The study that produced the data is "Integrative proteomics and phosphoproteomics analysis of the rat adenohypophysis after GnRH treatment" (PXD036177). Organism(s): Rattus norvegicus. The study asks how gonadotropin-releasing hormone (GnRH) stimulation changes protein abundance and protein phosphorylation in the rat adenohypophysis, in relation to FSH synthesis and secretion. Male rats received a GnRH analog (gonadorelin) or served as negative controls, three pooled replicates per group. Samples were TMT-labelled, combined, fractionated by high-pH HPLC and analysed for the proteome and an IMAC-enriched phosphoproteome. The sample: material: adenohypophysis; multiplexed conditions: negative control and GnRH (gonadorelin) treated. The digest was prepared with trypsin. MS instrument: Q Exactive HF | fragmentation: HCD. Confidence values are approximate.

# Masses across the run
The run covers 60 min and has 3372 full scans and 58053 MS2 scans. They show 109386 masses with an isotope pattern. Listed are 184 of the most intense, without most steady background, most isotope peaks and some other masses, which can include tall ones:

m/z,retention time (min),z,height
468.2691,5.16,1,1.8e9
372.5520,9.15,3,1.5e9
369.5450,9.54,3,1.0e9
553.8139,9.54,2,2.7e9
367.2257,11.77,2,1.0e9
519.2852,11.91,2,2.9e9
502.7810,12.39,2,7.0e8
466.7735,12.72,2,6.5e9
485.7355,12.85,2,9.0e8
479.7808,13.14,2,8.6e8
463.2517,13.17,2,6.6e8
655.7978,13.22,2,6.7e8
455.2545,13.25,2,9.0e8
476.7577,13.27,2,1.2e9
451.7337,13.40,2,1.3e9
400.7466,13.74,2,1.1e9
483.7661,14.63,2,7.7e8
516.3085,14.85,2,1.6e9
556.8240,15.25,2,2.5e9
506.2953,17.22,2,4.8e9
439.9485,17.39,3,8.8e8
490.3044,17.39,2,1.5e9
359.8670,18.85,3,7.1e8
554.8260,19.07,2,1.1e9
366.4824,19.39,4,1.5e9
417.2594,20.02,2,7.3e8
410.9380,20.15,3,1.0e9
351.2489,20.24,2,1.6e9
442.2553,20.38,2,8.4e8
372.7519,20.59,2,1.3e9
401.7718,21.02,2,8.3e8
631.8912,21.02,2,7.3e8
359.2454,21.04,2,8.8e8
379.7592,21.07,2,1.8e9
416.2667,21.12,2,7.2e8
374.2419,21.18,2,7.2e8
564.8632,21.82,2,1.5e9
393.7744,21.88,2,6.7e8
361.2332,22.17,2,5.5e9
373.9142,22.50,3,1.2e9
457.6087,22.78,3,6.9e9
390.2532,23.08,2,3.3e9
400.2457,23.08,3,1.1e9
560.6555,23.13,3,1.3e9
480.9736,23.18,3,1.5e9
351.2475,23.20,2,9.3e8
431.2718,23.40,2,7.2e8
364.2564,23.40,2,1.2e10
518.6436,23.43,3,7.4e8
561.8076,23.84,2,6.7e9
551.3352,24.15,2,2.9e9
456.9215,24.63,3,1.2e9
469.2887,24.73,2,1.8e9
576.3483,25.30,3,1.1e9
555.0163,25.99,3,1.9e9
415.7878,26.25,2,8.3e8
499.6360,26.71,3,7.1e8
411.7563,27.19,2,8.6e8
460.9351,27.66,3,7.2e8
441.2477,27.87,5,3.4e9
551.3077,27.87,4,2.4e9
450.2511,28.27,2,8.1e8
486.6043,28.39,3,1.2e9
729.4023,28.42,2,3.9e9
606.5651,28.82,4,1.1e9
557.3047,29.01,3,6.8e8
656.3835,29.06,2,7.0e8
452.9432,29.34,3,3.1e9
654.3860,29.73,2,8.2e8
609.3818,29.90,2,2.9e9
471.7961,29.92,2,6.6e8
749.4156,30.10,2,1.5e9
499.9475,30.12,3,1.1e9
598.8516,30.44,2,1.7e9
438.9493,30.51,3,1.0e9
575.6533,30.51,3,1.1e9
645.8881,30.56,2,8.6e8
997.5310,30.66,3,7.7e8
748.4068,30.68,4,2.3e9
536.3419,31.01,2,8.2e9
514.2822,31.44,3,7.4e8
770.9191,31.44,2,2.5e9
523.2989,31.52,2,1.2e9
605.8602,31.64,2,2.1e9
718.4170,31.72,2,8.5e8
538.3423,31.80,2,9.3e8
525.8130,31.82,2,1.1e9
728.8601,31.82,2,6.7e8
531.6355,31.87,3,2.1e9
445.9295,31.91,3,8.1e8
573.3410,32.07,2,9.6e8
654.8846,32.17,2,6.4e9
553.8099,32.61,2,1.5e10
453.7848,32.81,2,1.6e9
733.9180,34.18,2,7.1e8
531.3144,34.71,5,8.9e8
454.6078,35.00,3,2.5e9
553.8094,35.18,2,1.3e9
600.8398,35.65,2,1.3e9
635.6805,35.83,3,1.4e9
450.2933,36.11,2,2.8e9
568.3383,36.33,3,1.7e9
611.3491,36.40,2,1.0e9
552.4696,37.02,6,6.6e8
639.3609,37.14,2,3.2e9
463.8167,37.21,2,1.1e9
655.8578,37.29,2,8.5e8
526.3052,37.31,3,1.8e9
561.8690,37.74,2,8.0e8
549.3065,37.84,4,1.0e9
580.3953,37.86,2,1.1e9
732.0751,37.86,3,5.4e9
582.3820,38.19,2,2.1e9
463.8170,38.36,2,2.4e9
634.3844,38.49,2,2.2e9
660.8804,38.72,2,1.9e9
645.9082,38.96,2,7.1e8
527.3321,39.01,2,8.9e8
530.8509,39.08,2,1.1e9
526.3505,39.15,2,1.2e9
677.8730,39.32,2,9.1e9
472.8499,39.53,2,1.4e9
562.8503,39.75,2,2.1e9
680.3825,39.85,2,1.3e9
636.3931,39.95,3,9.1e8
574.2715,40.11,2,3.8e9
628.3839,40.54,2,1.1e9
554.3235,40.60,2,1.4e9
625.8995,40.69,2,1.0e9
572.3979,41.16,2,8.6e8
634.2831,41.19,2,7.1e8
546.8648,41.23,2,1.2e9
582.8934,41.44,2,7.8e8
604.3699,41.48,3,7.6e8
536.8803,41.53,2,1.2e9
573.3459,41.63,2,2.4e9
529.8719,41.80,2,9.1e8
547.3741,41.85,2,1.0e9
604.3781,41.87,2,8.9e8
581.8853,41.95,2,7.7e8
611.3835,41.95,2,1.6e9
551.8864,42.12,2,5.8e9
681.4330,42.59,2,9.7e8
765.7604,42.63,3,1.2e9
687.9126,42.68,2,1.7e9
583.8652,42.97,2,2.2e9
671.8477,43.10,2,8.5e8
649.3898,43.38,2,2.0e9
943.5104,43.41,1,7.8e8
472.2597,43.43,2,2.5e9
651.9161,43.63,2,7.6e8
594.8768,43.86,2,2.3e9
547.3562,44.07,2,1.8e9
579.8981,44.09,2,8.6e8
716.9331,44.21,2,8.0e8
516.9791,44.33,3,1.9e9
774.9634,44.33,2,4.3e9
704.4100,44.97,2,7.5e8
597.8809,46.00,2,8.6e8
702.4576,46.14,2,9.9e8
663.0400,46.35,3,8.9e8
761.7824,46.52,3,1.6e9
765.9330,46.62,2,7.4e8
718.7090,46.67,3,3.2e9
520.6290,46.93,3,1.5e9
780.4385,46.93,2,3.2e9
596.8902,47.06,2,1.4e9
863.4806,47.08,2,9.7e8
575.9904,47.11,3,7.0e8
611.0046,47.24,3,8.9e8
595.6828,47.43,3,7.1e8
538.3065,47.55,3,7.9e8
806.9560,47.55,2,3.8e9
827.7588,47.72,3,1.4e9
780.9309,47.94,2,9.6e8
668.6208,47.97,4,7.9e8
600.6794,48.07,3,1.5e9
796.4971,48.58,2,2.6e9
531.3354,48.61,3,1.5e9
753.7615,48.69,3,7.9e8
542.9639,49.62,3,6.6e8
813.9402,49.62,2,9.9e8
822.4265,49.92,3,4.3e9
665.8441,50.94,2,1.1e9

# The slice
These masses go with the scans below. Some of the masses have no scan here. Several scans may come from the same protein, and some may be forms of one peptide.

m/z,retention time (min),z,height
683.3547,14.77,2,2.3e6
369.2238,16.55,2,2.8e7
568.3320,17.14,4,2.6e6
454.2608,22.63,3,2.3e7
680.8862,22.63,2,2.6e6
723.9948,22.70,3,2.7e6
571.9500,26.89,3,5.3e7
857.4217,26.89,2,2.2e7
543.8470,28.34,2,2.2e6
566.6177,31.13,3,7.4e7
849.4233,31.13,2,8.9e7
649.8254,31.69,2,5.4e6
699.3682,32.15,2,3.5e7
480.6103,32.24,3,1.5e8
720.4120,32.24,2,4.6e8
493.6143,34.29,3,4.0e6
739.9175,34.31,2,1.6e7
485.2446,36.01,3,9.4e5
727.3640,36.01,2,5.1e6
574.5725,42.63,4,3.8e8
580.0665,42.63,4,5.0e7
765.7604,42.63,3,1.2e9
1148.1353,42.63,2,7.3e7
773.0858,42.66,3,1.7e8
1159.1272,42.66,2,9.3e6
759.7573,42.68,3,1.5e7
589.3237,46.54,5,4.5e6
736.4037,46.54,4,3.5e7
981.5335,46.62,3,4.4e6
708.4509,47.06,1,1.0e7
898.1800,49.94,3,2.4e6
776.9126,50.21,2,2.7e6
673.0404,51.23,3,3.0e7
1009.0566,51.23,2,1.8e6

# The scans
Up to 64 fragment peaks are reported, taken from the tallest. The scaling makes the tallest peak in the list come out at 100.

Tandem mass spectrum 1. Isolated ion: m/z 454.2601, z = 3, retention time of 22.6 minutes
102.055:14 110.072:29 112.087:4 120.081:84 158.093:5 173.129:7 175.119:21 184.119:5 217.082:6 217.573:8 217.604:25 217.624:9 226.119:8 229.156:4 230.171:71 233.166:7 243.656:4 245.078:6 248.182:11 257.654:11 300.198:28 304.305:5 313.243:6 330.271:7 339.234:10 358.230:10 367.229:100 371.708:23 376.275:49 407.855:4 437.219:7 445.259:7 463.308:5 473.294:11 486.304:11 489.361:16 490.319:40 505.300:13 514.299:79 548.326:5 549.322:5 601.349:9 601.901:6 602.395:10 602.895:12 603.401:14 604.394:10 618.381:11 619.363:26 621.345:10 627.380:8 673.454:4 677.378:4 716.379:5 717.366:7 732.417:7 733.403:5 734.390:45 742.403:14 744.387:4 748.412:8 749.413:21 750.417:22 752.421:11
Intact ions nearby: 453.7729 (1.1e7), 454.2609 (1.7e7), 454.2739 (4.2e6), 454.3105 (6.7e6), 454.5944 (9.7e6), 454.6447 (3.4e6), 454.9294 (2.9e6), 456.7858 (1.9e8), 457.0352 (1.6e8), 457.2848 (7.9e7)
Matched peaks: b1 at 367.229, F immonium at 120.081, b2 at 514.299, tag ion at 230.171, y1 at 376.275, y4 at 734.390, y2 at 490.319, H immonium at 110.072, y3 at 619.363, b4(2+) at 371.708, E immonium at 102.055, b4 at 742.403, a2 at 486.304, b2(2+) at 257.654, y2-NH3 at 473.294, a1 at 339.234, y3-H2O at 601.349, b3 at 627.380, y4-NH3 at 717.366, internal-DE at 245.078, internal-DE-CO at 217.082, y4-H2O at 716.379, b1(2+) at 184.119
Possible peptides: {"[TMT6plex]-HFIDENK[TMT6plex]": 0.99}
Source protein: E3 ubiquitin-protein ligase (Ubr2, D5MTH0)

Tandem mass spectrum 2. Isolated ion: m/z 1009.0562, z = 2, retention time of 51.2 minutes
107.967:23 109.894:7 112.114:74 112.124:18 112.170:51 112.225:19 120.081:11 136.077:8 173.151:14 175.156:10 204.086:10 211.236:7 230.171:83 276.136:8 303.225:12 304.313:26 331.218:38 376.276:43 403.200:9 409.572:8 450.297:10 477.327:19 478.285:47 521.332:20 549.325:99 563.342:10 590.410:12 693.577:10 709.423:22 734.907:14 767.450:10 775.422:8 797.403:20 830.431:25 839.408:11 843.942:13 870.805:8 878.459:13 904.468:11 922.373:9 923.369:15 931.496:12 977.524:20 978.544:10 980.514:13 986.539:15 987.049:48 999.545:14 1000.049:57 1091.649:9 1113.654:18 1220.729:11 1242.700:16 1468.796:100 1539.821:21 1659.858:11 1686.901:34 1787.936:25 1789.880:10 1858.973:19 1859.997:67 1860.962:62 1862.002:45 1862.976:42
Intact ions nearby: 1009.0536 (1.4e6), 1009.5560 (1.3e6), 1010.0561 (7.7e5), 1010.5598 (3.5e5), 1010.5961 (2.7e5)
Matched peaks: y11 at 1468.796, b3 at 549.325, tag ion at 230.171, precursor-H2O(2+) at 1000.049, b2 at 478.285, y1 at 376.276, b1 at 331.218, y13 at 1686.901, y12 at 1539.821, a3 at 521.332, b5 at 797.403, y2 at 477.327, y11(2+) at 734.907, y13(2+) at 843.942, y3 at 590.410, a1 at 303.225, F immonium at 120.081, y9 at 1220.729, a2 at 450.297, y8 at 1091.649, internal-ISAM at 403.200
Possible peptides: {"[TMT6plex]-TFAPEEISAMVLTK[TMT6plex] and a sodium ion in place of a proton (+21.982 Da), position not fixed by the fragments": 0.90}
Source protein: Endoplasmic reticulum chaperone BiP (Hspa5, P06761)

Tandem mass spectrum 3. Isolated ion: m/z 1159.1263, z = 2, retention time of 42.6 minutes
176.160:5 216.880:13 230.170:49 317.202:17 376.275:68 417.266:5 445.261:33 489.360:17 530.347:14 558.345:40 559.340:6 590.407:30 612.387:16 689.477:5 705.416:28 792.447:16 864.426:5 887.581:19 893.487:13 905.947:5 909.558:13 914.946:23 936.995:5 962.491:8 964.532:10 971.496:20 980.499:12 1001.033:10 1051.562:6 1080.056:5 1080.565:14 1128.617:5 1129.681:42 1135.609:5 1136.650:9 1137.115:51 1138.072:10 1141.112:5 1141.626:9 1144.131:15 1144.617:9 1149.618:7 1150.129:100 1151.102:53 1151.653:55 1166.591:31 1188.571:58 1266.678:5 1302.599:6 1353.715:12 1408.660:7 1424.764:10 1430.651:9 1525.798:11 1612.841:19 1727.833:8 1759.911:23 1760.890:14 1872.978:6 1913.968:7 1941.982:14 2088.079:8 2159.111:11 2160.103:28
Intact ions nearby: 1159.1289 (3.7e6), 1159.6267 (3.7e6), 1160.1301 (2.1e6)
Matched peaks: precursor-H2O(2+) at 1150.129, y1 at 376.275, b9 at 1188.571, tag ion at 230.170, y8 at 1129.681, b3 at 558.345, b2 at 445.261, y3 at 590.407, b4 at 705.416, y14 at 1759.911, y13 at 1612.841, y6 at 887.581, y2 at 489.360, b1 at 317.202, b5 at 792.447, b16 at 1941.982, a3 at 530.347, b6 at 893.487, y10 at 1353.715, y12 at 1525.798, b7 at 964.532, y11 at 1424.764, y16(2+) at 1001.033, b11 at 1430.651, b14 at 1727.833, a16 at 1913.968, y15 at 1872.978, b8 at 1051.562, b10 at 1302.599, y9 at 1266.678, y4 at 689.477, a2 at 417.266, y15(2+) at 936.995
Possible peptides: {"[TMT6plex]-SQIFSTASDNQPTVTIK[TMT6plex] with a sodium ion in place of a proton (+21.982 Da) (unlocalised)": 0.90}
Source protein: Endoplasmic reticulum chaperone BiP (Hspa5, P06761)

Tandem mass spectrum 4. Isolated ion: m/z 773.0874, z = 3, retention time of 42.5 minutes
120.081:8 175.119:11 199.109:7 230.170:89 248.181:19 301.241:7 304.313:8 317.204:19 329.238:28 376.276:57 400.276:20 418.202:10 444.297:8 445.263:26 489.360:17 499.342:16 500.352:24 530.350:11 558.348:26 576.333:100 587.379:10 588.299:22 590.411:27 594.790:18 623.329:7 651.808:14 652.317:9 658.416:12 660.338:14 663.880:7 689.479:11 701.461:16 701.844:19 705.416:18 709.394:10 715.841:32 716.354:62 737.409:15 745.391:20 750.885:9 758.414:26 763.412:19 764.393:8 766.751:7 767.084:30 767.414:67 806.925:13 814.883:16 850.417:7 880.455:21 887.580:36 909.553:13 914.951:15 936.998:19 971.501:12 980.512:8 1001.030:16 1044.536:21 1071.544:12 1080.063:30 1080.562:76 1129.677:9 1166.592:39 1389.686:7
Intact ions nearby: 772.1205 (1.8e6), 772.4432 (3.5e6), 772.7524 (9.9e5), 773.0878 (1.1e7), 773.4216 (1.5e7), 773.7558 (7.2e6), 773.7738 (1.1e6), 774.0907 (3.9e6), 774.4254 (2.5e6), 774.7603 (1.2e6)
Same neutral mass as scan 3, at another charge and at about the same time. Shared peaks include that scan's y1, y2, y3, y4, y6, y8, y15(2+) and y16(2+).
Matched peaks: tag ion at 230.170, precursor-NH3(3+) at 767.414, y1 at 376.276, y6 at 887.580, precursor-H2O(3+) at 767.084, y3 at 590.411, b2 at 445.263, b3 at 558.348, y14(2+) at 880.455, b1 at 317.204, y12(2+) at 763.412, y15(2+) at 936.998, b4 at 705.416, y2 at 489.360, y16(2+) at 1001.030, y13(2+) at 806.925, a3 at 530.350, y4 at 689.479, y8 at 1129.677, F immonium at 120.081, y6(2+) at 444.297
Possible peptides: {"[TMT6plex]-SQIFSTASDNQPTVTIK[TMT6plex] plus a sodium ion in place of a proton (+21.982 Da), site not determined": 0.90}
Source protein: Endoplasmic reticulum chaperone BiP (Hspa5, P06761)

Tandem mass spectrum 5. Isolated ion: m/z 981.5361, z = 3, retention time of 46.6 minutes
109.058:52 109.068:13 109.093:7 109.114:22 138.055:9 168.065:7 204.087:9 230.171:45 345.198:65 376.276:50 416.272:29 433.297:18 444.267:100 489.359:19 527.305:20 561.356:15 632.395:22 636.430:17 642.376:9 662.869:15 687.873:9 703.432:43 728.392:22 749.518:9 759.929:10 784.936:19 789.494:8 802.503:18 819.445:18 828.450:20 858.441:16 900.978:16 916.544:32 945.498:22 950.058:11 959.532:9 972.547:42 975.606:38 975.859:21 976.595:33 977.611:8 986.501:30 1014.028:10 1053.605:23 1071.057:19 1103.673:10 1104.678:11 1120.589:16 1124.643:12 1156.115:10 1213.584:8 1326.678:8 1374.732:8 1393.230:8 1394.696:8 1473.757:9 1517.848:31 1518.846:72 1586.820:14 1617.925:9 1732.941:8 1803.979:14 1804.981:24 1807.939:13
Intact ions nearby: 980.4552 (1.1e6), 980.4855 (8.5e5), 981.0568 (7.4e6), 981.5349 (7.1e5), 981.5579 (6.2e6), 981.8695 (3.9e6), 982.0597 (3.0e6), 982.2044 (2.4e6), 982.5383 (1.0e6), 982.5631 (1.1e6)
Matched peaks: y1 at 376.276, tag ion at 230.171, y5 at 703.432, y7 at 916.544, y2-NH3 at 416.272, y8 at 1053.605, b12(2+) at 945.498, b8(2+) at 728.392, y4 at 632.395, precursor-NH3(3+) at 975.859, b10(2+) at 828.450, y8(2+) at 527.305, b14(2+) at 1071.057, b9(2+) at 784.936, b10-H2O(2+) at 819.445, y6 at 802.503, y2 at 433.297, b11-H2O(2+) at 900.978, b15(2+) at 1120.589, b7(2+) at 662.869, y3 at 561.356, y9 at 1124.643, b16(2+) at 1156.115, b13(2+) at 1014.028, y11(2+) at 687.873, y11 at 1374.732, b3 at 789.494
Possible peptides: {"[TMT6plex]-K[TMT6plex]SDIYVC[Carbamidomethyl]MISYAHNVAAQGK[TMT6plex]": 0.99}
Source protein: Rab GDP dissociation inhibitor alpha (Gdi1, P50398)
Probable co-eluting peptide: [TMT6plex]-DVPTSEQPELFLK[TMT6plex]/2 at m/z 981.06, with b2 at 444.267, y2 at 489.359, y3 at 636.430, y4 at 749.518, b6 at 858.441, y6 at 975.606, b7 at 986.501, y7 at 1103.673, y11 at 1517.848

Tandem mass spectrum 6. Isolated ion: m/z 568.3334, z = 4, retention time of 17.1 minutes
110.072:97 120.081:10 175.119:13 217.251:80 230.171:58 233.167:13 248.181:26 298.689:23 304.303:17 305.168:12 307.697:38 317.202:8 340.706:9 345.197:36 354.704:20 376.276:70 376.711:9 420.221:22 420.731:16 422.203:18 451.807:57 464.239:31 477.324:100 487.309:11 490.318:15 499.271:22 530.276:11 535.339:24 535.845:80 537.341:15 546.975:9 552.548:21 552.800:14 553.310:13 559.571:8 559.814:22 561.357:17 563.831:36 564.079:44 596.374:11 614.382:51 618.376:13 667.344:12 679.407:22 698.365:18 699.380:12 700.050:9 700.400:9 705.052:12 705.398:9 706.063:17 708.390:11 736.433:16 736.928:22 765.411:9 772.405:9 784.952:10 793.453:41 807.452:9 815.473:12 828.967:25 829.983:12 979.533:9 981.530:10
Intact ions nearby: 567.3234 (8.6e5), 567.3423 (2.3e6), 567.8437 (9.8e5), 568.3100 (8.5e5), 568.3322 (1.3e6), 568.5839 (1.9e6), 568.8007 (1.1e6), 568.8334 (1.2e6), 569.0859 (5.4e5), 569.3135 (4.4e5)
Matched peaks: y2 at 477.324, H immonium at 110.072, y1 at 376.276, tag ion at 230.171, b4(2+) at 451.807, y3 at 614.382, precursor-NH3(4+) at 564.079, b10(2+) at 793.453, y3(2+) at 307.697, precursor-H2O(4+) at 563.831, b11(2+) at 828.967, y3-H2O(2+) at 298.689, b8(2+) at 679.407, b9(2+) at 736.433, y6(3+) at 305.168, y3-H2O at 596.374, b10-NH3(2+) at 784.952
Possible peptides: {"[TMT6plex]-TTIK[TMT6plex]PQTENNAHTK[TMT6plex]": 0.99}
Source protein: BTB/POZ domain-containing protein 8 (Btbd8, D4A0X3)

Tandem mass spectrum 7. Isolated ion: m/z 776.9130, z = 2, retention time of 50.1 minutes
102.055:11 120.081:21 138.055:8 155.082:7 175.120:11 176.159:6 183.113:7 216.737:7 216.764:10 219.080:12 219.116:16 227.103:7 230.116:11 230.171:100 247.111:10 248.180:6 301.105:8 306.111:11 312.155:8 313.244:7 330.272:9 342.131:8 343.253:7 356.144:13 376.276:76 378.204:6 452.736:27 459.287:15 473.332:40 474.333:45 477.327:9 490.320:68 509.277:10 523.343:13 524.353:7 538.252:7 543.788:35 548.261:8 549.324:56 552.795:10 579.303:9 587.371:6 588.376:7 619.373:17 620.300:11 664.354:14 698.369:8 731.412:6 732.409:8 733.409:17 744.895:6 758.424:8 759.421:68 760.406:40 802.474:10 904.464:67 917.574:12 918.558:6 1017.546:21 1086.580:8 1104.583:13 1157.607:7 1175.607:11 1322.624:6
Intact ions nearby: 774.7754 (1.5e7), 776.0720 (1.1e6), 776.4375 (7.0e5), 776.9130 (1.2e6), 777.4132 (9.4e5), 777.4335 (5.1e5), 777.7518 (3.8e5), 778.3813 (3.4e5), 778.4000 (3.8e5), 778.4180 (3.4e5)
Matched peaks: tag ion at 230.171, b6 at 904.464, b3 at 549.324, y7-H2O at 760.406, F immonium at 120.081, b7 at 1017.546, internal-PEE at 356.144, b8 at 1104.583, E immonium at 102.055, b9 at 1175.607, internal-SAM[Oxidation] at 306.111, b8-H2O at 1086.580, b9-H2O at 1157.607, y3 at 378.204, b10 at 1322.624
Possible peptides: {"[TMT6plex]-TFAPEEISAM[Oxidation]VL": 0.99}
Source protein: Endoplasmic reticulum chaperone BiP (Hspa5, P06761)

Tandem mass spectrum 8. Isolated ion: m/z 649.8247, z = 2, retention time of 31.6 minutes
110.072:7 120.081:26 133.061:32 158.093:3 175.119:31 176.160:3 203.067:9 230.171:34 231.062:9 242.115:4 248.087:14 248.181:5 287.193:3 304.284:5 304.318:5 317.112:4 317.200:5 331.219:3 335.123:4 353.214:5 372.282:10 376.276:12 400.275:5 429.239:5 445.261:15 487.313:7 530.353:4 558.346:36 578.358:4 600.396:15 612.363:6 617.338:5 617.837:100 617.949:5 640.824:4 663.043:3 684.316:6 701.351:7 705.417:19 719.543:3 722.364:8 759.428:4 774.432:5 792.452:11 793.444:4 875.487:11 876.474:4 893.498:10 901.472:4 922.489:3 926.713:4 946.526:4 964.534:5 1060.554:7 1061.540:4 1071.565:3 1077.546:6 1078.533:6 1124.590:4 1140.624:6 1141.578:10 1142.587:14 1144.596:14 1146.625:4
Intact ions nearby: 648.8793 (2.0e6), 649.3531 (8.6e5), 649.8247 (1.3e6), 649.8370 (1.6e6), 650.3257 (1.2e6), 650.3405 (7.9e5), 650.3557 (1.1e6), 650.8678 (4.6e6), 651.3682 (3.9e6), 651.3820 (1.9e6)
Compared with scan 3, this peptide measures about 1018.60 Da lighter. The peaks in common include scan 3's b1, b2, b3, b4, b5, b6 and b7.
Matched peaks: b3 at 558.346, tag ion at 230.171, y1 at 133.061, F immonium at 120.081, b4 at 705.417, b2 at 445.261, y2 at 248.087, b6-H2O at 875.487, b5 at 792.452, b6 at 893.498, y2-NH3 at 231.062, b5-H2O at 774.432, b1 at 317.200, b7 at 964.534, y3 at 335.123, a3 at 530.353, b7-H2O at 946.526, y3-H2O at 317.112, precursor-H2O(2+) at 640.824, b6-NH3 at 876.474
Possible peptides: {"[TMT6plex]-SQIFSTASDN": 0.99}
Source protein: Endoplasmic reticulum chaperone BiP (Hspa5, P06761)

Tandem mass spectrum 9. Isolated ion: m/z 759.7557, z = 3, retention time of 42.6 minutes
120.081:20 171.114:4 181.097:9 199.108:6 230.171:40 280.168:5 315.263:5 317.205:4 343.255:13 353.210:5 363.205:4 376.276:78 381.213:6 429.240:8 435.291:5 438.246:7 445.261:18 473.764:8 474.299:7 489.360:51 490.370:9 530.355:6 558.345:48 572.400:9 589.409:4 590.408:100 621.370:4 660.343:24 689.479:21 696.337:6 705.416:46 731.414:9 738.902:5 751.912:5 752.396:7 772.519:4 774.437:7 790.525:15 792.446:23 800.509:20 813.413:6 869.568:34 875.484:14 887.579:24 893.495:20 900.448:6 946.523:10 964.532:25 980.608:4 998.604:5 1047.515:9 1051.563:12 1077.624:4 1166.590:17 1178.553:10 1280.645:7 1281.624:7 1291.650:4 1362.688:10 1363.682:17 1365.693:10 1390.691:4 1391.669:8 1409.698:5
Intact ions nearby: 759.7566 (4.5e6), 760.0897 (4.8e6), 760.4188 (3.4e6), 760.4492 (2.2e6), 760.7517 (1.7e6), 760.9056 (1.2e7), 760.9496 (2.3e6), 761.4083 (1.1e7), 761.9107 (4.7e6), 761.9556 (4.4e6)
Matched peaks: no ion series assigned
Possible peptides: no peptide assigned

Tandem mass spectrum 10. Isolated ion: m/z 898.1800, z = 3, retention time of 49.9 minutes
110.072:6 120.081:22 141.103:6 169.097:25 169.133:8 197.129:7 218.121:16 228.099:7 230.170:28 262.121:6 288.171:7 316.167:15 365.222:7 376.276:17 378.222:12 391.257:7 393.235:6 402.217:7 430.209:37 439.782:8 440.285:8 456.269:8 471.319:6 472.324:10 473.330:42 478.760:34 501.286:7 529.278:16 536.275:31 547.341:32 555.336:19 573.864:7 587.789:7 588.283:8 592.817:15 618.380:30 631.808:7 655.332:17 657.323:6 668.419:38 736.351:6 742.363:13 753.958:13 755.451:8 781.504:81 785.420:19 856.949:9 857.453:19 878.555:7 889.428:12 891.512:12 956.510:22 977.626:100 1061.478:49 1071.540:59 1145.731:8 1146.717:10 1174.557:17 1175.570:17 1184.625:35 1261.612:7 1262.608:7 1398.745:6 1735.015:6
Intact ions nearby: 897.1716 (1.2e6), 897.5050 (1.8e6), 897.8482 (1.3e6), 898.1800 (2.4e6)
Matched peaks: no ion series assigned
Possible peptides: no peptide assigned

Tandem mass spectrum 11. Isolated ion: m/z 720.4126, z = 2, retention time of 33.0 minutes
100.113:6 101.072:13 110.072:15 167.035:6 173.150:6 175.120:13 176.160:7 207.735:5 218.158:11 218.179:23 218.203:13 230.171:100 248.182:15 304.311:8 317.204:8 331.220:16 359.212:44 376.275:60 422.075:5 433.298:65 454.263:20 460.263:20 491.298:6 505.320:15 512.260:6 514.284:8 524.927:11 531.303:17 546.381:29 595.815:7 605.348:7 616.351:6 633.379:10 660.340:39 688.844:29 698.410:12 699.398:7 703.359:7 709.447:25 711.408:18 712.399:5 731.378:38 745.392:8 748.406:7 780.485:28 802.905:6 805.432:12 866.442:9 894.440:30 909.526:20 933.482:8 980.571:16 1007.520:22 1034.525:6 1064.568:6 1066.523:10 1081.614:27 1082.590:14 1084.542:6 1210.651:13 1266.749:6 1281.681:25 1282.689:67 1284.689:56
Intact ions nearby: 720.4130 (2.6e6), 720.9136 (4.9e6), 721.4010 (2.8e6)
Matched peaks: tag ion at 230.171, y2 at 433.298, y1 at 376.275, b1 at 359.212, b4 at 660.340, b5 at 731.378, b6 at 894.440, y3 at 546.381, y5 at 780.485, y8 at 1081.614, y4 at 709.447, b7 at 1007.520, b2 at 460.263, y6 at 909.526, precursor-H2O(2+) at 711.408, b3 at 531.303, y7 at 980.571, a1 at 331.220, a6 at 866.442, y8-NH3 at 1064.568
Possible peptides: {"[TMT6plex]-ETAEAYLGK[TMT6plex]": 0.99}
Source protein: Endoplasmic reticulum chaperone BiP (Hspa5, P06761)

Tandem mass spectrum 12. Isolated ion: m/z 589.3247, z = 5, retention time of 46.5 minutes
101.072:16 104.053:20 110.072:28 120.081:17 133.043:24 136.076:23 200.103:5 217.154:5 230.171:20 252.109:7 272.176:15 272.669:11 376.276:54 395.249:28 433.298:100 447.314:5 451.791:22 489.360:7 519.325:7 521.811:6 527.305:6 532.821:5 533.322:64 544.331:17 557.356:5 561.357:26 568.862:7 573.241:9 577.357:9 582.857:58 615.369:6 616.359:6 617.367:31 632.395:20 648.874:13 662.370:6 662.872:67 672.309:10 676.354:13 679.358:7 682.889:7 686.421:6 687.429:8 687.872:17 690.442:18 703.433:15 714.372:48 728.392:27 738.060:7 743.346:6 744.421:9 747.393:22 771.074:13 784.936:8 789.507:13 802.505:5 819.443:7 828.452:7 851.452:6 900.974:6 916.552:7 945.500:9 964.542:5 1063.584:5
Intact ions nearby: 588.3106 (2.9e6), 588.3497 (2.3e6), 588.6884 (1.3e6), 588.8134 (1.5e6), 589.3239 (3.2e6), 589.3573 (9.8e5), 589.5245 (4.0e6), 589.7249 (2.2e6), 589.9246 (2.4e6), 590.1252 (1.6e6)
The same neutral mass as scan 5, in a different charge state and at about the same time. The peaks in common include scan 5's y2, y3, y4, y5, y6, y7, y8(2+) and y11(2+).
Matched peaks: y2 at 433.298, b7(2+) at 662.872, b5(2+) at 533.322, b6(2+) at 582.857, y1 at 376.276, b14(3+) at 714.372, H immonium at 110.072, b3(2+) at 395.249, b8(2+) at 728.392, y3 at 561.357, C(cam) immonium at 133.043, Y immonium at 136.076, b4(2+) at 451.791, b15(3+) at 747.393, M immonium at 104.053, tag ion at 230.171, y4 at 632.395, y11(2+) at 687.872, y3-NH3 at 544.331, Q immonium at 101.072, y5 at 703.433, b16(3+) at 771.074, b13(3+) at 676.354, y3-NH3(2+) at 272.669, b12(2+) at 945.500, y12(2+) at 744.421, b9(2+) at 784.936, b10-H2O(2+) at 819.443, y7 at 916.552, y11-NH3(2+) at 679.358, b10(2+) at 828.452, internal-HN at 252.109, y4-NH3 at 615.369, b11-H2O(2+) at 900.974, y8(2+) at 527.305, y6 at 802.505, internal-AQ at 200.103, y2(2+) at 217.154
Possible peptides: {"[TMT6plex]-K[TMT6plex]SDIYVC[Carbamidomethyl]MISYAHNVAAQGK[TMT6plex]": 0.99}
Source protein: Rab GDP dissociation inhibitor alpha (Gdi1, P50398)

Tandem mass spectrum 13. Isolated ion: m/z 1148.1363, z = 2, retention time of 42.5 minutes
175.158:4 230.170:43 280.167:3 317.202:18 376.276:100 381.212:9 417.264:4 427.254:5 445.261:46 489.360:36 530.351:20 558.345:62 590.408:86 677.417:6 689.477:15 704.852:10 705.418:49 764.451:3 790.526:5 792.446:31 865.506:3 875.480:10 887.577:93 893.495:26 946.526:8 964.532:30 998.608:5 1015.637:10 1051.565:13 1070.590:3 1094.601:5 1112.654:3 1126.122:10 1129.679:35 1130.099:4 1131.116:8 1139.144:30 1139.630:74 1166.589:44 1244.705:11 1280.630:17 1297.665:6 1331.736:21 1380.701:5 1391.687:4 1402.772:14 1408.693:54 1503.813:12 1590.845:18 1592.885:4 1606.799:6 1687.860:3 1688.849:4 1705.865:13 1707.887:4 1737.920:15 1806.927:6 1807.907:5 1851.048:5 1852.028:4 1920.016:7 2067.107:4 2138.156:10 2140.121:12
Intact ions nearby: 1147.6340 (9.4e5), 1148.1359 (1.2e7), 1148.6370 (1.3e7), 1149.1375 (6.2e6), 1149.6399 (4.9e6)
Against scan 3, the neutral mass is about 21.98 Da lighter. Recurring here: scan 3's b7, b8, y1, y2, y3, y4, y6 and y8. Shifted by that mass: that scan's b9 to 1166.589, b10 to 1280.630, b11 to 1408.693, b14 to 1705.865, y9 to 1244.705.
Matched peaks: y1 at 376.276, y6 at 887.577, y3 at 590.408, precursor-NH3(2+) at 1139.630, b3 at 558.345, b11 at 1408.693, b4 at 705.418, b2 at 445.261, b9 at 1166.589, tag ion at 230.170, y2 at 489.360, y8 at 1129.679, b5 at 792.446, b7 at 964.532, b6 at 893.495, y10 at 1331.736, a3 at 530.351, b1 at 317.202, y13 at 1590.845, b10 at 1280.630, y4 at 689.477, y14 at 1737.920, y11 at 1402.772, b8 at 1051.565, b14 at 1705.865, y12 at 1503.813, y9 at 1244.705, b6-H2O at 875.480, y7 at 1015.637, b7-H2O at 946.526, a4 at 677.417, b13 at 1606.799, a11 at 1380.701, y7-NH3 at 998.608, y5 at 790.526, b2-H2O at 427.254, a2 at 417.264, b14-H2O iso1 at 1688.849, a5 at 764.451, b14-H2O at 1687.860, y8-NH3 at 1112.654
Possible peptides: {"[TMT6plex]-SQIFSTASDNQPTVTIK[TMT6plex]": 0.99}
Source protein: Endoplasmic reticulum chaperone BiP (Hspa5, P06761)

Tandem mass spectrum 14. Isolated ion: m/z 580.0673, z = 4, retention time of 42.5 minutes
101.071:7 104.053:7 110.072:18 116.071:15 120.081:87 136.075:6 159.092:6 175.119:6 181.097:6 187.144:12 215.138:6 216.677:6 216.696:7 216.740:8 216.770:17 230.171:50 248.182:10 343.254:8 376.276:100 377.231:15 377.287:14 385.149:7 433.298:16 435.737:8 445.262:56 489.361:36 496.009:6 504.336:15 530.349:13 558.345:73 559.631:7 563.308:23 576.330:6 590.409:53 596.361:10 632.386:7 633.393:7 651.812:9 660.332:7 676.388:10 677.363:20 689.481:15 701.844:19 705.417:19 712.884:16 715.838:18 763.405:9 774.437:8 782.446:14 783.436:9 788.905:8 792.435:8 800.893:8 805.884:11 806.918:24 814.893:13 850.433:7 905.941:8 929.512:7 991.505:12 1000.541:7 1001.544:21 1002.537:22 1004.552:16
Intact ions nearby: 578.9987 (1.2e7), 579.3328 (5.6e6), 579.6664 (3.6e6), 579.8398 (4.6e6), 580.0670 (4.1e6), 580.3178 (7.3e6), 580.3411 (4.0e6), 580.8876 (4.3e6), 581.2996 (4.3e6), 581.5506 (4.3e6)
Same neutral mass as scan 4, in a different charge state and at about the same time. Shared peaks include scan 4's b3, b4, y1, y2, y3, y4, y12(2+) and y13(2+).
Matched peaks: y1 at 376.276, F immonium at 120.081, b3 at 558.345, b2 at 445.262, y3 at 590.409, tag ion at 230.171, y2 at 489.361, y13(2+) at 806.918, y10(2+) at 677.363, b4 at 705.417, y11(2+) at 712.884, y4 at 689.481, a3 at 530.349, internal-TI-CO at 187.144, y12(2+) at 763.405, b5-H2O at 774.437, Q immonium at 101.071, internal-TI at 215.138
Possible peptides: {"[TMT6plex]-SQIFSTASDNQPTVTIK[TMT6plex] with a sodium ion in place of a proton (+21.982 Da) (unlocalised)": 0.90}
Source protein: Endoplasmic reticulum chaperone BiP (Hspa5, P06761)

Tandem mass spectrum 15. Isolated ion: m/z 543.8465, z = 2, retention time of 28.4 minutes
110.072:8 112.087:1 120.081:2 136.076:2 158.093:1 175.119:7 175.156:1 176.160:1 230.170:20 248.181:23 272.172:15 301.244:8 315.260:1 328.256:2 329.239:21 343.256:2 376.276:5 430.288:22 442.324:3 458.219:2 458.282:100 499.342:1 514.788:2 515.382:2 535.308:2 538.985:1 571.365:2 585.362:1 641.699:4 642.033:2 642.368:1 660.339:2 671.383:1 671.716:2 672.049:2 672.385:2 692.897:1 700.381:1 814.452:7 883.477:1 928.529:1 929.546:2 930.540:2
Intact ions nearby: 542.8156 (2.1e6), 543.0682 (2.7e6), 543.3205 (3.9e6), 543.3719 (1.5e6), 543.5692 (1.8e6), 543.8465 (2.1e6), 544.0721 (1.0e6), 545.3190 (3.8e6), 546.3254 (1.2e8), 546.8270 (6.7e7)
Matched peaks: no ion series assigned
Possible peptides: no reliable match

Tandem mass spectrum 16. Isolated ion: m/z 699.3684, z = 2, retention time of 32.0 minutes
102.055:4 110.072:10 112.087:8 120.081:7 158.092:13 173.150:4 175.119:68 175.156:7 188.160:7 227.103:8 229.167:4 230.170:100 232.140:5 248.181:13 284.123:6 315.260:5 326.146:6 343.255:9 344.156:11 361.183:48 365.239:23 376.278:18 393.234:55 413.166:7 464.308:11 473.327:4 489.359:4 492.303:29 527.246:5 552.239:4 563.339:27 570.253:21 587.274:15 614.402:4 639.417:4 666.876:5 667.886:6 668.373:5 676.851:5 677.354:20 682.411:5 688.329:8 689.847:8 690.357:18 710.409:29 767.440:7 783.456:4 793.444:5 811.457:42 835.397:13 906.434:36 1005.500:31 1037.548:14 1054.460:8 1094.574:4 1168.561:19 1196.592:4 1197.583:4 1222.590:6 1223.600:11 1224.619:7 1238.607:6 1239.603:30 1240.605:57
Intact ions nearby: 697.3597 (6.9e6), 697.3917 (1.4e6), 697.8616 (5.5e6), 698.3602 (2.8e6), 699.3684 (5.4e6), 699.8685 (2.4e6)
Matched peaks: tag ion at 230.170, y1 at 175.119, b1 at 393.234, y3 at 361.183, b5 at 811.457, y8 at 906.434, y9 at 1005.500, b4 at 710.409, b2 at 492.303, b3 at 563.339, a1 at 365.239, y5-NH3 at 570.253, precursor-H2O(2+) at 690.357, y5 at 587.274, b7 at 1037.548, y7 at 835.397, y1-NH3 at 158.092, y3-NH3 at 344.156, a2 at 464.308, R-NH3 immonium at 112.087, internal-PE at 227.103, y6 at 688.329, F immonium at 120.081, internal-PEGE at 413.166, internal-PEG at 284.123, b5-H2O at 793.444, a4 at 682.411, a5 at 783.456, b8 at 1094.574, E immonium at 102.055
Possible peptides: {"[TMT6plex]-YVAFTPEGER": 0.99}
Source protein: Endoplasmic reticulum chaperone BiP (Hspa5, P06761)

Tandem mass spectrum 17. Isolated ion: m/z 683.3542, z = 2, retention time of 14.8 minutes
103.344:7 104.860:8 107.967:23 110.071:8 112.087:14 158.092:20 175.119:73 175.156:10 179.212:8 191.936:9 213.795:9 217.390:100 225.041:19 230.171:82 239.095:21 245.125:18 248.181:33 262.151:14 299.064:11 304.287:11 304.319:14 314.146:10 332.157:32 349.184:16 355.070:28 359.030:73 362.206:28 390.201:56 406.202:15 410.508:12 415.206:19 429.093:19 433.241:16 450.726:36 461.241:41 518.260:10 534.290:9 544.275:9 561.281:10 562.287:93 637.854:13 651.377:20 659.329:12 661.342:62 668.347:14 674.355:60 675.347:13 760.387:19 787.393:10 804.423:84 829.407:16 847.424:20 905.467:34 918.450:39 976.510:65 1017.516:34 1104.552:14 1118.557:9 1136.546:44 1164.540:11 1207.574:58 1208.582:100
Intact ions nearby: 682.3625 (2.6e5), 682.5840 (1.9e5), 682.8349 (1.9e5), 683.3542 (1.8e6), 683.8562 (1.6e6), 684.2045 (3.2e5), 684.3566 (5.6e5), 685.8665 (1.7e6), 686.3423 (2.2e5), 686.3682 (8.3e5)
Matched peaks: b3 at 562.287, y8 at 804.423, tag ion at 230.171, y1 at 175.119, y10 at 976.510, precursor-H2O(2+) at 674.355, b1 at 390.201, b2 at 461.241, b7 at 918.450, b8 at 1017.516, y9 at 905.467, y3-NH3 at 332.157, a1 at 362.206, b6 at 847.424, y1-NH3 at 158.092, b5 at 760.387, y2-NH3 at 245.125, b6-H2O at 829.407, a2 at 433.241, y3 at 349.184, R-NH3 immonium at 112.087, y2 at 262.151, b9 at 1104.552, b4 at 659.329, y8-NH3 at 787.393, a3 at 534.290, b3-H2O at 544.275
Possible peptides: {"[TMT6plex]-C[Carbamidomethyl]ATPTSAVSSR": 0.99}
Source protein: BTB/POZ domain-containing protein 8 (Btbd8, D4A0X3)

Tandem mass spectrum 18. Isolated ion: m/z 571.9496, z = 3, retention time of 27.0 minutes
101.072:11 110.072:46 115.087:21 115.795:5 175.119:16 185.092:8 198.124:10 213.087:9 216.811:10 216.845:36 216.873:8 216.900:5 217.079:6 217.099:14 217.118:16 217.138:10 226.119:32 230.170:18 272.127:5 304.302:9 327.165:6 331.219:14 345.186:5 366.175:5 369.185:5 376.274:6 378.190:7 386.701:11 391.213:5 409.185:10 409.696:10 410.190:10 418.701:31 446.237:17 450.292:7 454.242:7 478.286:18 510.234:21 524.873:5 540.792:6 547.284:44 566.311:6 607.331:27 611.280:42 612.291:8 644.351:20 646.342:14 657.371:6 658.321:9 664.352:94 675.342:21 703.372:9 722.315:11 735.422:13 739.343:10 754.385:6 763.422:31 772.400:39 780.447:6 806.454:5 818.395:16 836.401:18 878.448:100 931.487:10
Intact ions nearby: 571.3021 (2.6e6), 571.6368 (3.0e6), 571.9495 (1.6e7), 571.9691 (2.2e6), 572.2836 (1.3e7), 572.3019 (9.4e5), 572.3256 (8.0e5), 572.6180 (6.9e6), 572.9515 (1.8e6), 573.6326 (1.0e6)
Matched peaks: b6 at 878.448, b4 at 664.352, y5-CH4SO at 547.284, y5 at 611.280, y7-CH4SO at 772.400, internal-PQ at 226.119, y7(2+) at 418.701, b5 at 763.422, b3 at 607.331, y6-CH4SO at 675.342, y4 at 510.234, b2 at 478.286, y7 at 836.401, tag ion at 230.170, y4-CH4SO at 446.237, y1 at 175.119, y7-H2O at 818.395, b1 at 331.219, b4-H2O at 646.342, a5 at 735.422, y7-CH4SO(2+) at 386.701, Q immonium at 101.072, y6-NH3 at 722.315, y7-NH3(2+) at 410.190, y3 at 409.185, internal-PQ-CO at 198.124, y6 at 739.343, y7-H2O(2+) at 409.696, internal-DP at 213.087, internal-DP-CO at 185.092, a2 at 450.292, internal-PQT at 327.165, internal-GVD at 272.127
Possible peptides: {"[TMT6plex]-TFEGVDPQTTSM[Oxidation]R": 0.99}
Source protein: Rab GDP dissociation inhibitor alpha (Gdi1, P50398)

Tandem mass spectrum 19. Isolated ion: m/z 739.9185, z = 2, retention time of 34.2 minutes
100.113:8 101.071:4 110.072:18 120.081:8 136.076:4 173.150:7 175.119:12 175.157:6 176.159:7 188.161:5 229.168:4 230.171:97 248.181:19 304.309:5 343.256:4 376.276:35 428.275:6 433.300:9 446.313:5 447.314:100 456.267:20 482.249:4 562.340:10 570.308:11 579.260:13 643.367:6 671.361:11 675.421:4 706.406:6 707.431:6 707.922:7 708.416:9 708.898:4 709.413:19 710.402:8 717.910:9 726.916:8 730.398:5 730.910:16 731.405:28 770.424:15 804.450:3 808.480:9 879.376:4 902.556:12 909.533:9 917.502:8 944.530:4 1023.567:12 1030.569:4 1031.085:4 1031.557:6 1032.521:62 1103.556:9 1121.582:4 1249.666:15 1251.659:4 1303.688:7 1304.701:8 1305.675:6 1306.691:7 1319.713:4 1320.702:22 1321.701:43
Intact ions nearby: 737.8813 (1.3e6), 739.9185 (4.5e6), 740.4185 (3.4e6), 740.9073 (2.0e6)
Matched peaks: y2 at 447.314, tag ion at 230.171, b7 at 1032.521, y1 at 376.276, precursor-NH3(2+) at 731.405, b2 at 456.267, y4 at 709.413, precursor-H2O(2+) at 730.910, b5 at 770.424, y7 at 1023.567, b4 at 671.361, b3 at 570.308, y3 at 562.340, b8 at 1103.556, y5 at 808.480, y6 at 909.533, b6 at 917.502, F immonium at 120.081, a4 at 643.367, a2 at 428.275
Possible peptides: {"[TMT6plex]-PENTVFDAK[TMT6plex]": 0.99}
Source protein: Endoplasmic reticulum chaperone BiP (Hspa5, P06761)

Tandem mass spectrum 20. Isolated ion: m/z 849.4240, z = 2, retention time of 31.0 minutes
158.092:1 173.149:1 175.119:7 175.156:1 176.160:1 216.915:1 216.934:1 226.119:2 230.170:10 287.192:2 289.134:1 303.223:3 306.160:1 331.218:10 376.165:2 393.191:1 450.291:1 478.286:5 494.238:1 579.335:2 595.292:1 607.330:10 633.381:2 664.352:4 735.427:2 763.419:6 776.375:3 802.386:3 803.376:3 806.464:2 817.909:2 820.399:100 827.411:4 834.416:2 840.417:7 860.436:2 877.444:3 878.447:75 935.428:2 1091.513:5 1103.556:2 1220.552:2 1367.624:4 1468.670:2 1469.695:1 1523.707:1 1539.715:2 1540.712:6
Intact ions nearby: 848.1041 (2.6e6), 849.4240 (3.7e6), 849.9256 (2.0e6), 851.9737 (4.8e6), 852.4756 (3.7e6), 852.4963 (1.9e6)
Against scan 18, this peptide measures about 15.99 Da lighter. Recurring here: that scan's b1, b2, b3, b4, b5, b6 and y1. Moved by the same mass: that scan's y3 to 393.191, y4 to 494.238, y5 to 595.292, y7 to 820.399.
Matched peaks: y7 at 820.399, b6 at 878.447, b1 at 331.218, b3 at 607.330, tag ion at 230.170, y1 at 175.119, precursor-H2O(2+) at 840.417, b5 at 763.419, y10 at 1091.513, b2 at 478.286, b4 at 664.352, y12 at 1367.624, y7-NH3 at 803.376, a1 at 303.223, y7-H2O at 802.386, y8 at 935.428, b8 at 1103.556, y11 at 1220.552, b6-H2O at 860.436, a3 at 579.335, internal-PQ at 226.119, a5 at 735.427, y3-NH3 at 376.165, y2 at 306.160, y2-NH3 at 289.134, a2 at 450.291, y3 at 393.191, y1-NH3 at 158.092, y4 at 494.238, y5 at 595.292
Possible peptides: {"[TMT6plex]-TFEGVDPQTTSMR": 0.99}
Source protein: Rab GDP dissociation inhibitor alpha (Gdi1, P50398)

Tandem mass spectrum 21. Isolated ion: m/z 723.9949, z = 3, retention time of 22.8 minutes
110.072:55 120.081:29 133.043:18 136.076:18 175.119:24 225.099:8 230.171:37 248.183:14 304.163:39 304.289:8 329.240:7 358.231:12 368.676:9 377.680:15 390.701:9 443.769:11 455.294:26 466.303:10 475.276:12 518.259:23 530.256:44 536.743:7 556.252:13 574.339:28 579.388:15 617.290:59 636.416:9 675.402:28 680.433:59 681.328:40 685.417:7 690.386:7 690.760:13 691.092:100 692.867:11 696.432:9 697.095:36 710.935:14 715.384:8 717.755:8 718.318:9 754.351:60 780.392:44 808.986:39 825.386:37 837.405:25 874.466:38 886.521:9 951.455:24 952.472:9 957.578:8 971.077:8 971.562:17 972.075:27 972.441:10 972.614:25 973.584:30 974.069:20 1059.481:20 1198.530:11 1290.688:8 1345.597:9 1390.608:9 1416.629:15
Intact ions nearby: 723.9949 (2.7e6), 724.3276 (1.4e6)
Matched peaks: y6 at 754.351, y5 at 617.290, H immonium at 110.072, b4 at 780.392, y4 at 530.256, b3 at 681.328, y2 at 304.163, y7 at 825.386, tag ion at 230.171, F immonium at 120.081, b5 at 837.405, y1 at 175.119, b6 at 951.455, b2 at 518.259, y9 at 1059.481, C(cam) immonium at 133.043, Y immonium at 136.076, b10 at 1416.629, y6(2+) at 377.680, b8 at 1198.530, y8 at 972.441, b9 at 1345.597, y6-H2O(2+) at 368.676, y12 at 1390.608, precursor-NH3(3+) at 718.318, internal-HS at 225.099
Possible peptides: {"[TMT6plex]-C[Carbamidomethyl]QYVGNC[Carbamidomethyl]SFAHSPEER": 0.99}
Source protein: Zinc finger CCCH-type containing 7B (Zc3h7b, A0ABK0L6W0)

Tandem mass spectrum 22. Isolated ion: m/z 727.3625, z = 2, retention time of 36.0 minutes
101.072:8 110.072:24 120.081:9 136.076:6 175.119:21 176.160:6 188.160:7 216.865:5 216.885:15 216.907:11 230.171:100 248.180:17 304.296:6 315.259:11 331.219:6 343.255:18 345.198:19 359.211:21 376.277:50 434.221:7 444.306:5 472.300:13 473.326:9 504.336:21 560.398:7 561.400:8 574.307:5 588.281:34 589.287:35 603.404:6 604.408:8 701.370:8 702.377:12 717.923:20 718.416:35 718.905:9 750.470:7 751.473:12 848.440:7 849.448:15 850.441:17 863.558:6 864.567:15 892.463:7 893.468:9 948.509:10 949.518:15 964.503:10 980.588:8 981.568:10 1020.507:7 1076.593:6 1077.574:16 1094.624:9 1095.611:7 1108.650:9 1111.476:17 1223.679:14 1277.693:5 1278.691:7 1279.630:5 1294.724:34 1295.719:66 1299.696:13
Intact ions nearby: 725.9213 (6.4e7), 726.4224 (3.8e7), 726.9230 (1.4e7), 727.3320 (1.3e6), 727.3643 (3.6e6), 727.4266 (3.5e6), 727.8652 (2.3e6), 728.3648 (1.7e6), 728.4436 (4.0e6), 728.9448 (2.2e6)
Matched peaks: tag ion at 230.171, y1 at 175.119, b1 at 343.255, y9 at 1111.476, a1 at 315.259, Q immonium at 101.072, y3 at 434.221, b7 at 1020.507
Possible peptides: {"[TMT6plex]-IMAQMSEMQR": 0.90}
Source protein: E3 ubiquitin-protein ligase (Ubr2, D5MTH0)
Probable co-eluting peptide: [TMT6plex]-DQDIFVQK[TMT6plex]/2 at m/z 725.92, with y1 at 376.277, y2 at 504.336, b3 at 588.281, y3 at 603.404, b4 at 701.370, y4 at 750.470, b5 at 848.440, y5 at 863.558

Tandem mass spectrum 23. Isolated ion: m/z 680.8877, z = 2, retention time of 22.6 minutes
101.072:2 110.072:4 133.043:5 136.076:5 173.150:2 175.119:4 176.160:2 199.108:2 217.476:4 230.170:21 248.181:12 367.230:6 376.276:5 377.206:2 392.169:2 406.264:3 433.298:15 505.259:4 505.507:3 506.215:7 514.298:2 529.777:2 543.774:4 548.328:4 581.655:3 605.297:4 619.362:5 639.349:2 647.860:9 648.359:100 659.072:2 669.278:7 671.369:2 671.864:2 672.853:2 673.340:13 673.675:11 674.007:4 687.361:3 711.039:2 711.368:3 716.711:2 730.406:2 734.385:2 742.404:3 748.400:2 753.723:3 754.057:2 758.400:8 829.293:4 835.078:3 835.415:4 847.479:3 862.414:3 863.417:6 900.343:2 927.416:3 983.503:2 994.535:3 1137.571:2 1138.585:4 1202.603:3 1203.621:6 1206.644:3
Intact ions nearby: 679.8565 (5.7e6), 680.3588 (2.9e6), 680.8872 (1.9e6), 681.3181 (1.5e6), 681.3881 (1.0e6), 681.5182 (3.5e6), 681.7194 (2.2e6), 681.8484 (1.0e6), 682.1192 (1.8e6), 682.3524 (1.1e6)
The same neutral mass as scan 1, at another charge and at about the same time. Recurring here: that scan's b1, b2, b4, y1, y3 and y4.
Matched peaks: tag ion at 230.170, b1 at 367.230, y3 at 619.362, y1 at 376.276, H immonium at 110.072, y6 at 994.535, b4 at 742.404, y5 at 847.479, b2 at 514.298, y4 at 734.385
Possible peptides: {"[TMT6plex]-HFIDENK[TMT6plex]": 0.90}
Source protein: E3 ubiquitin-protein ligase (Ubr2, D5MTH0)

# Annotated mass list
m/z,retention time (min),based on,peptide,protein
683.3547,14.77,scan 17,[TMT6plex]-C[Carbamidomethyl]ATPTSAVSSR,Btbd8
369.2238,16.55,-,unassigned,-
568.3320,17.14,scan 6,[TMT6plex]-TTIK[TMT6plex]PQTENNAHTK[TMT6plex],Btbd8
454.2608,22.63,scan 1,[TMT6plex]-HFIDENK[TMT6plex],Ubr2
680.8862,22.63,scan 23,[TMT6plex]-HFIDENK[TMT6plex],Ubr2
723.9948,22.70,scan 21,[TMT6plex]-C[Carbamidomethyl]QYVGNC[Carbamidomethyl]SFAHSPEER,Zc3h7b
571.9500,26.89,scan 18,[TMT6plex]-TFEGVDPQTTSM[Oxidation]R,Gdi1
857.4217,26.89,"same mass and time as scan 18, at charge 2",[TMT6plex]-TFEGVDPQTTSM[Oxidation]R,Gdi1
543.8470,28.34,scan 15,unassigned,-
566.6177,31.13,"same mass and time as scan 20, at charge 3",[TMT6plex]-TFEGVDPQTTSMR,Gdi1
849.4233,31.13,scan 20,[TMT6plex]-TFEGVDPQTTSMR,Gdi1
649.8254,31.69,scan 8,[TMT6plex]-SQIFSTASDN,Hspa5
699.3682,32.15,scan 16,[TMT6plex]-YVAFTPEGER,Hspa5
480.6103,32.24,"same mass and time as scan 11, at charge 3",[TMT6plex]-ETAEAYLGK[TMT6plex],Hspa5
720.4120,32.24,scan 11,[TMT6plex]-ETAEAYLGK[TMT6plex],Hspa5
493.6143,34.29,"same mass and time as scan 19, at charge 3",[TMT6plex]-PENTVFDAK[TMT6plex],Hspa5
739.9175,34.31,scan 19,[TMT6plex]-PENTVFDAK[TMT6plex],Hspa5
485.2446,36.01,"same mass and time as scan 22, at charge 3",[TMT6plex]-IMAQMSEMQR,Ubr2
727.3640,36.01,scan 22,[TMT6plex]-IMAQMSEMQR,Ubr2
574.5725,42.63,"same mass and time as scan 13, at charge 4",[TMT6plex]-SQIFSTASDNQPTVTIK[TMT6plex],Hspa5
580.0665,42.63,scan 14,[TMT6plex]-SQIFSTASDNQPTVTIK[TMT6plex] + a sodium ion in place of a proton (+21.982 Da) (site open),Hspa5
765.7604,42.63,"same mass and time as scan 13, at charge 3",[TMT6plex]-SQIFSTASDNQPTVTIK[TMT6plex],Hspa5
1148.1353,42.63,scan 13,[TMT6plex]-SQIFSTASDNQPTVTIK[TMT6plex],Hspa5
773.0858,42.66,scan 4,[TMT6plex]-SQIFSTASDNQPTVTIK[TMT6plex] + a sodium ion in place of a proton (+21.982 Da) (site open),Hspa5
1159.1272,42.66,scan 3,"[TMT6plex]-SQIFSTASDNQPTVTIK[TMT6plex], carrying a sodium ion in place of a proton (+21.982 Da) at an undetermined site",Hspa5
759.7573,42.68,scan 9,unassigned,-
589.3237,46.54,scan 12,[TMT6plex]-K[TMT6plex]SDIYVC[Carbamidomethyl]MISYAHNVAAQGK[TMT6plex],Gdi1
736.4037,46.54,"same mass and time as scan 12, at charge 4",[TMT6plex]-K[TMT6plex]SDIYVC[Carbamidomethyl]MISYAHNVAAQGK[TMT6plex],Gdi1
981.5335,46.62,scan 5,[TMT6plex]-K[TMT6plex]SDIYVC[Carbamidomethyl]MISYAHNVAAQGK[TMT6plex],Gdi1
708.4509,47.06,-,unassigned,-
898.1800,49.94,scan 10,unassigned,-
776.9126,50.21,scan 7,[TMT6plex]-TFAPEEISAM[Oxidation]VL,Hspa5
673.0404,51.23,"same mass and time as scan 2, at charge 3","[TMT6plex]-TFAPEEISAMVLTK[TMT6plex] and a sodium ion in place of a proton (+21.982 Da), position not fixed by the fragments",Hspa5
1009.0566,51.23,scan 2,[TMT6plex]-TFAPEEISAMVLTK[TMT6plex] with a sodium ion in place of a proton (+21.982 Da) (unlocalised),Hspa5

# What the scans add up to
- Scans 1, 22 and 23: 2 peptides of E3 ubiquitin-protein ligase (Ubr2, D5MTH0). These scans cover residues 1045-1061 of its 1755 residues.
- Scans 2, 3, 4, 7, 8, 11, 13, 14, 16 and 19: 7 peptides of Endoplasmic reticulum chaperone BiP (Hspa5, P06761). These scans cover residues 65-74, 88-96, 139-152, 155-163 and 448-464 of its 654 residues.
- Scans 5, 12, 18 and 20: 2 peptides of Rab GDP dissociation inhibitor alpha (Gdi1, P50398). These scans cover residues 157-169 and 329-348 of its 447 residues.
- Scans 6 and 17: 2 peptides of BTB/POZ domain-containing protein 8 (Btbd8, D4A0X3). These scans cover residues 627-640 and 1149-1159 of its 1749 residues.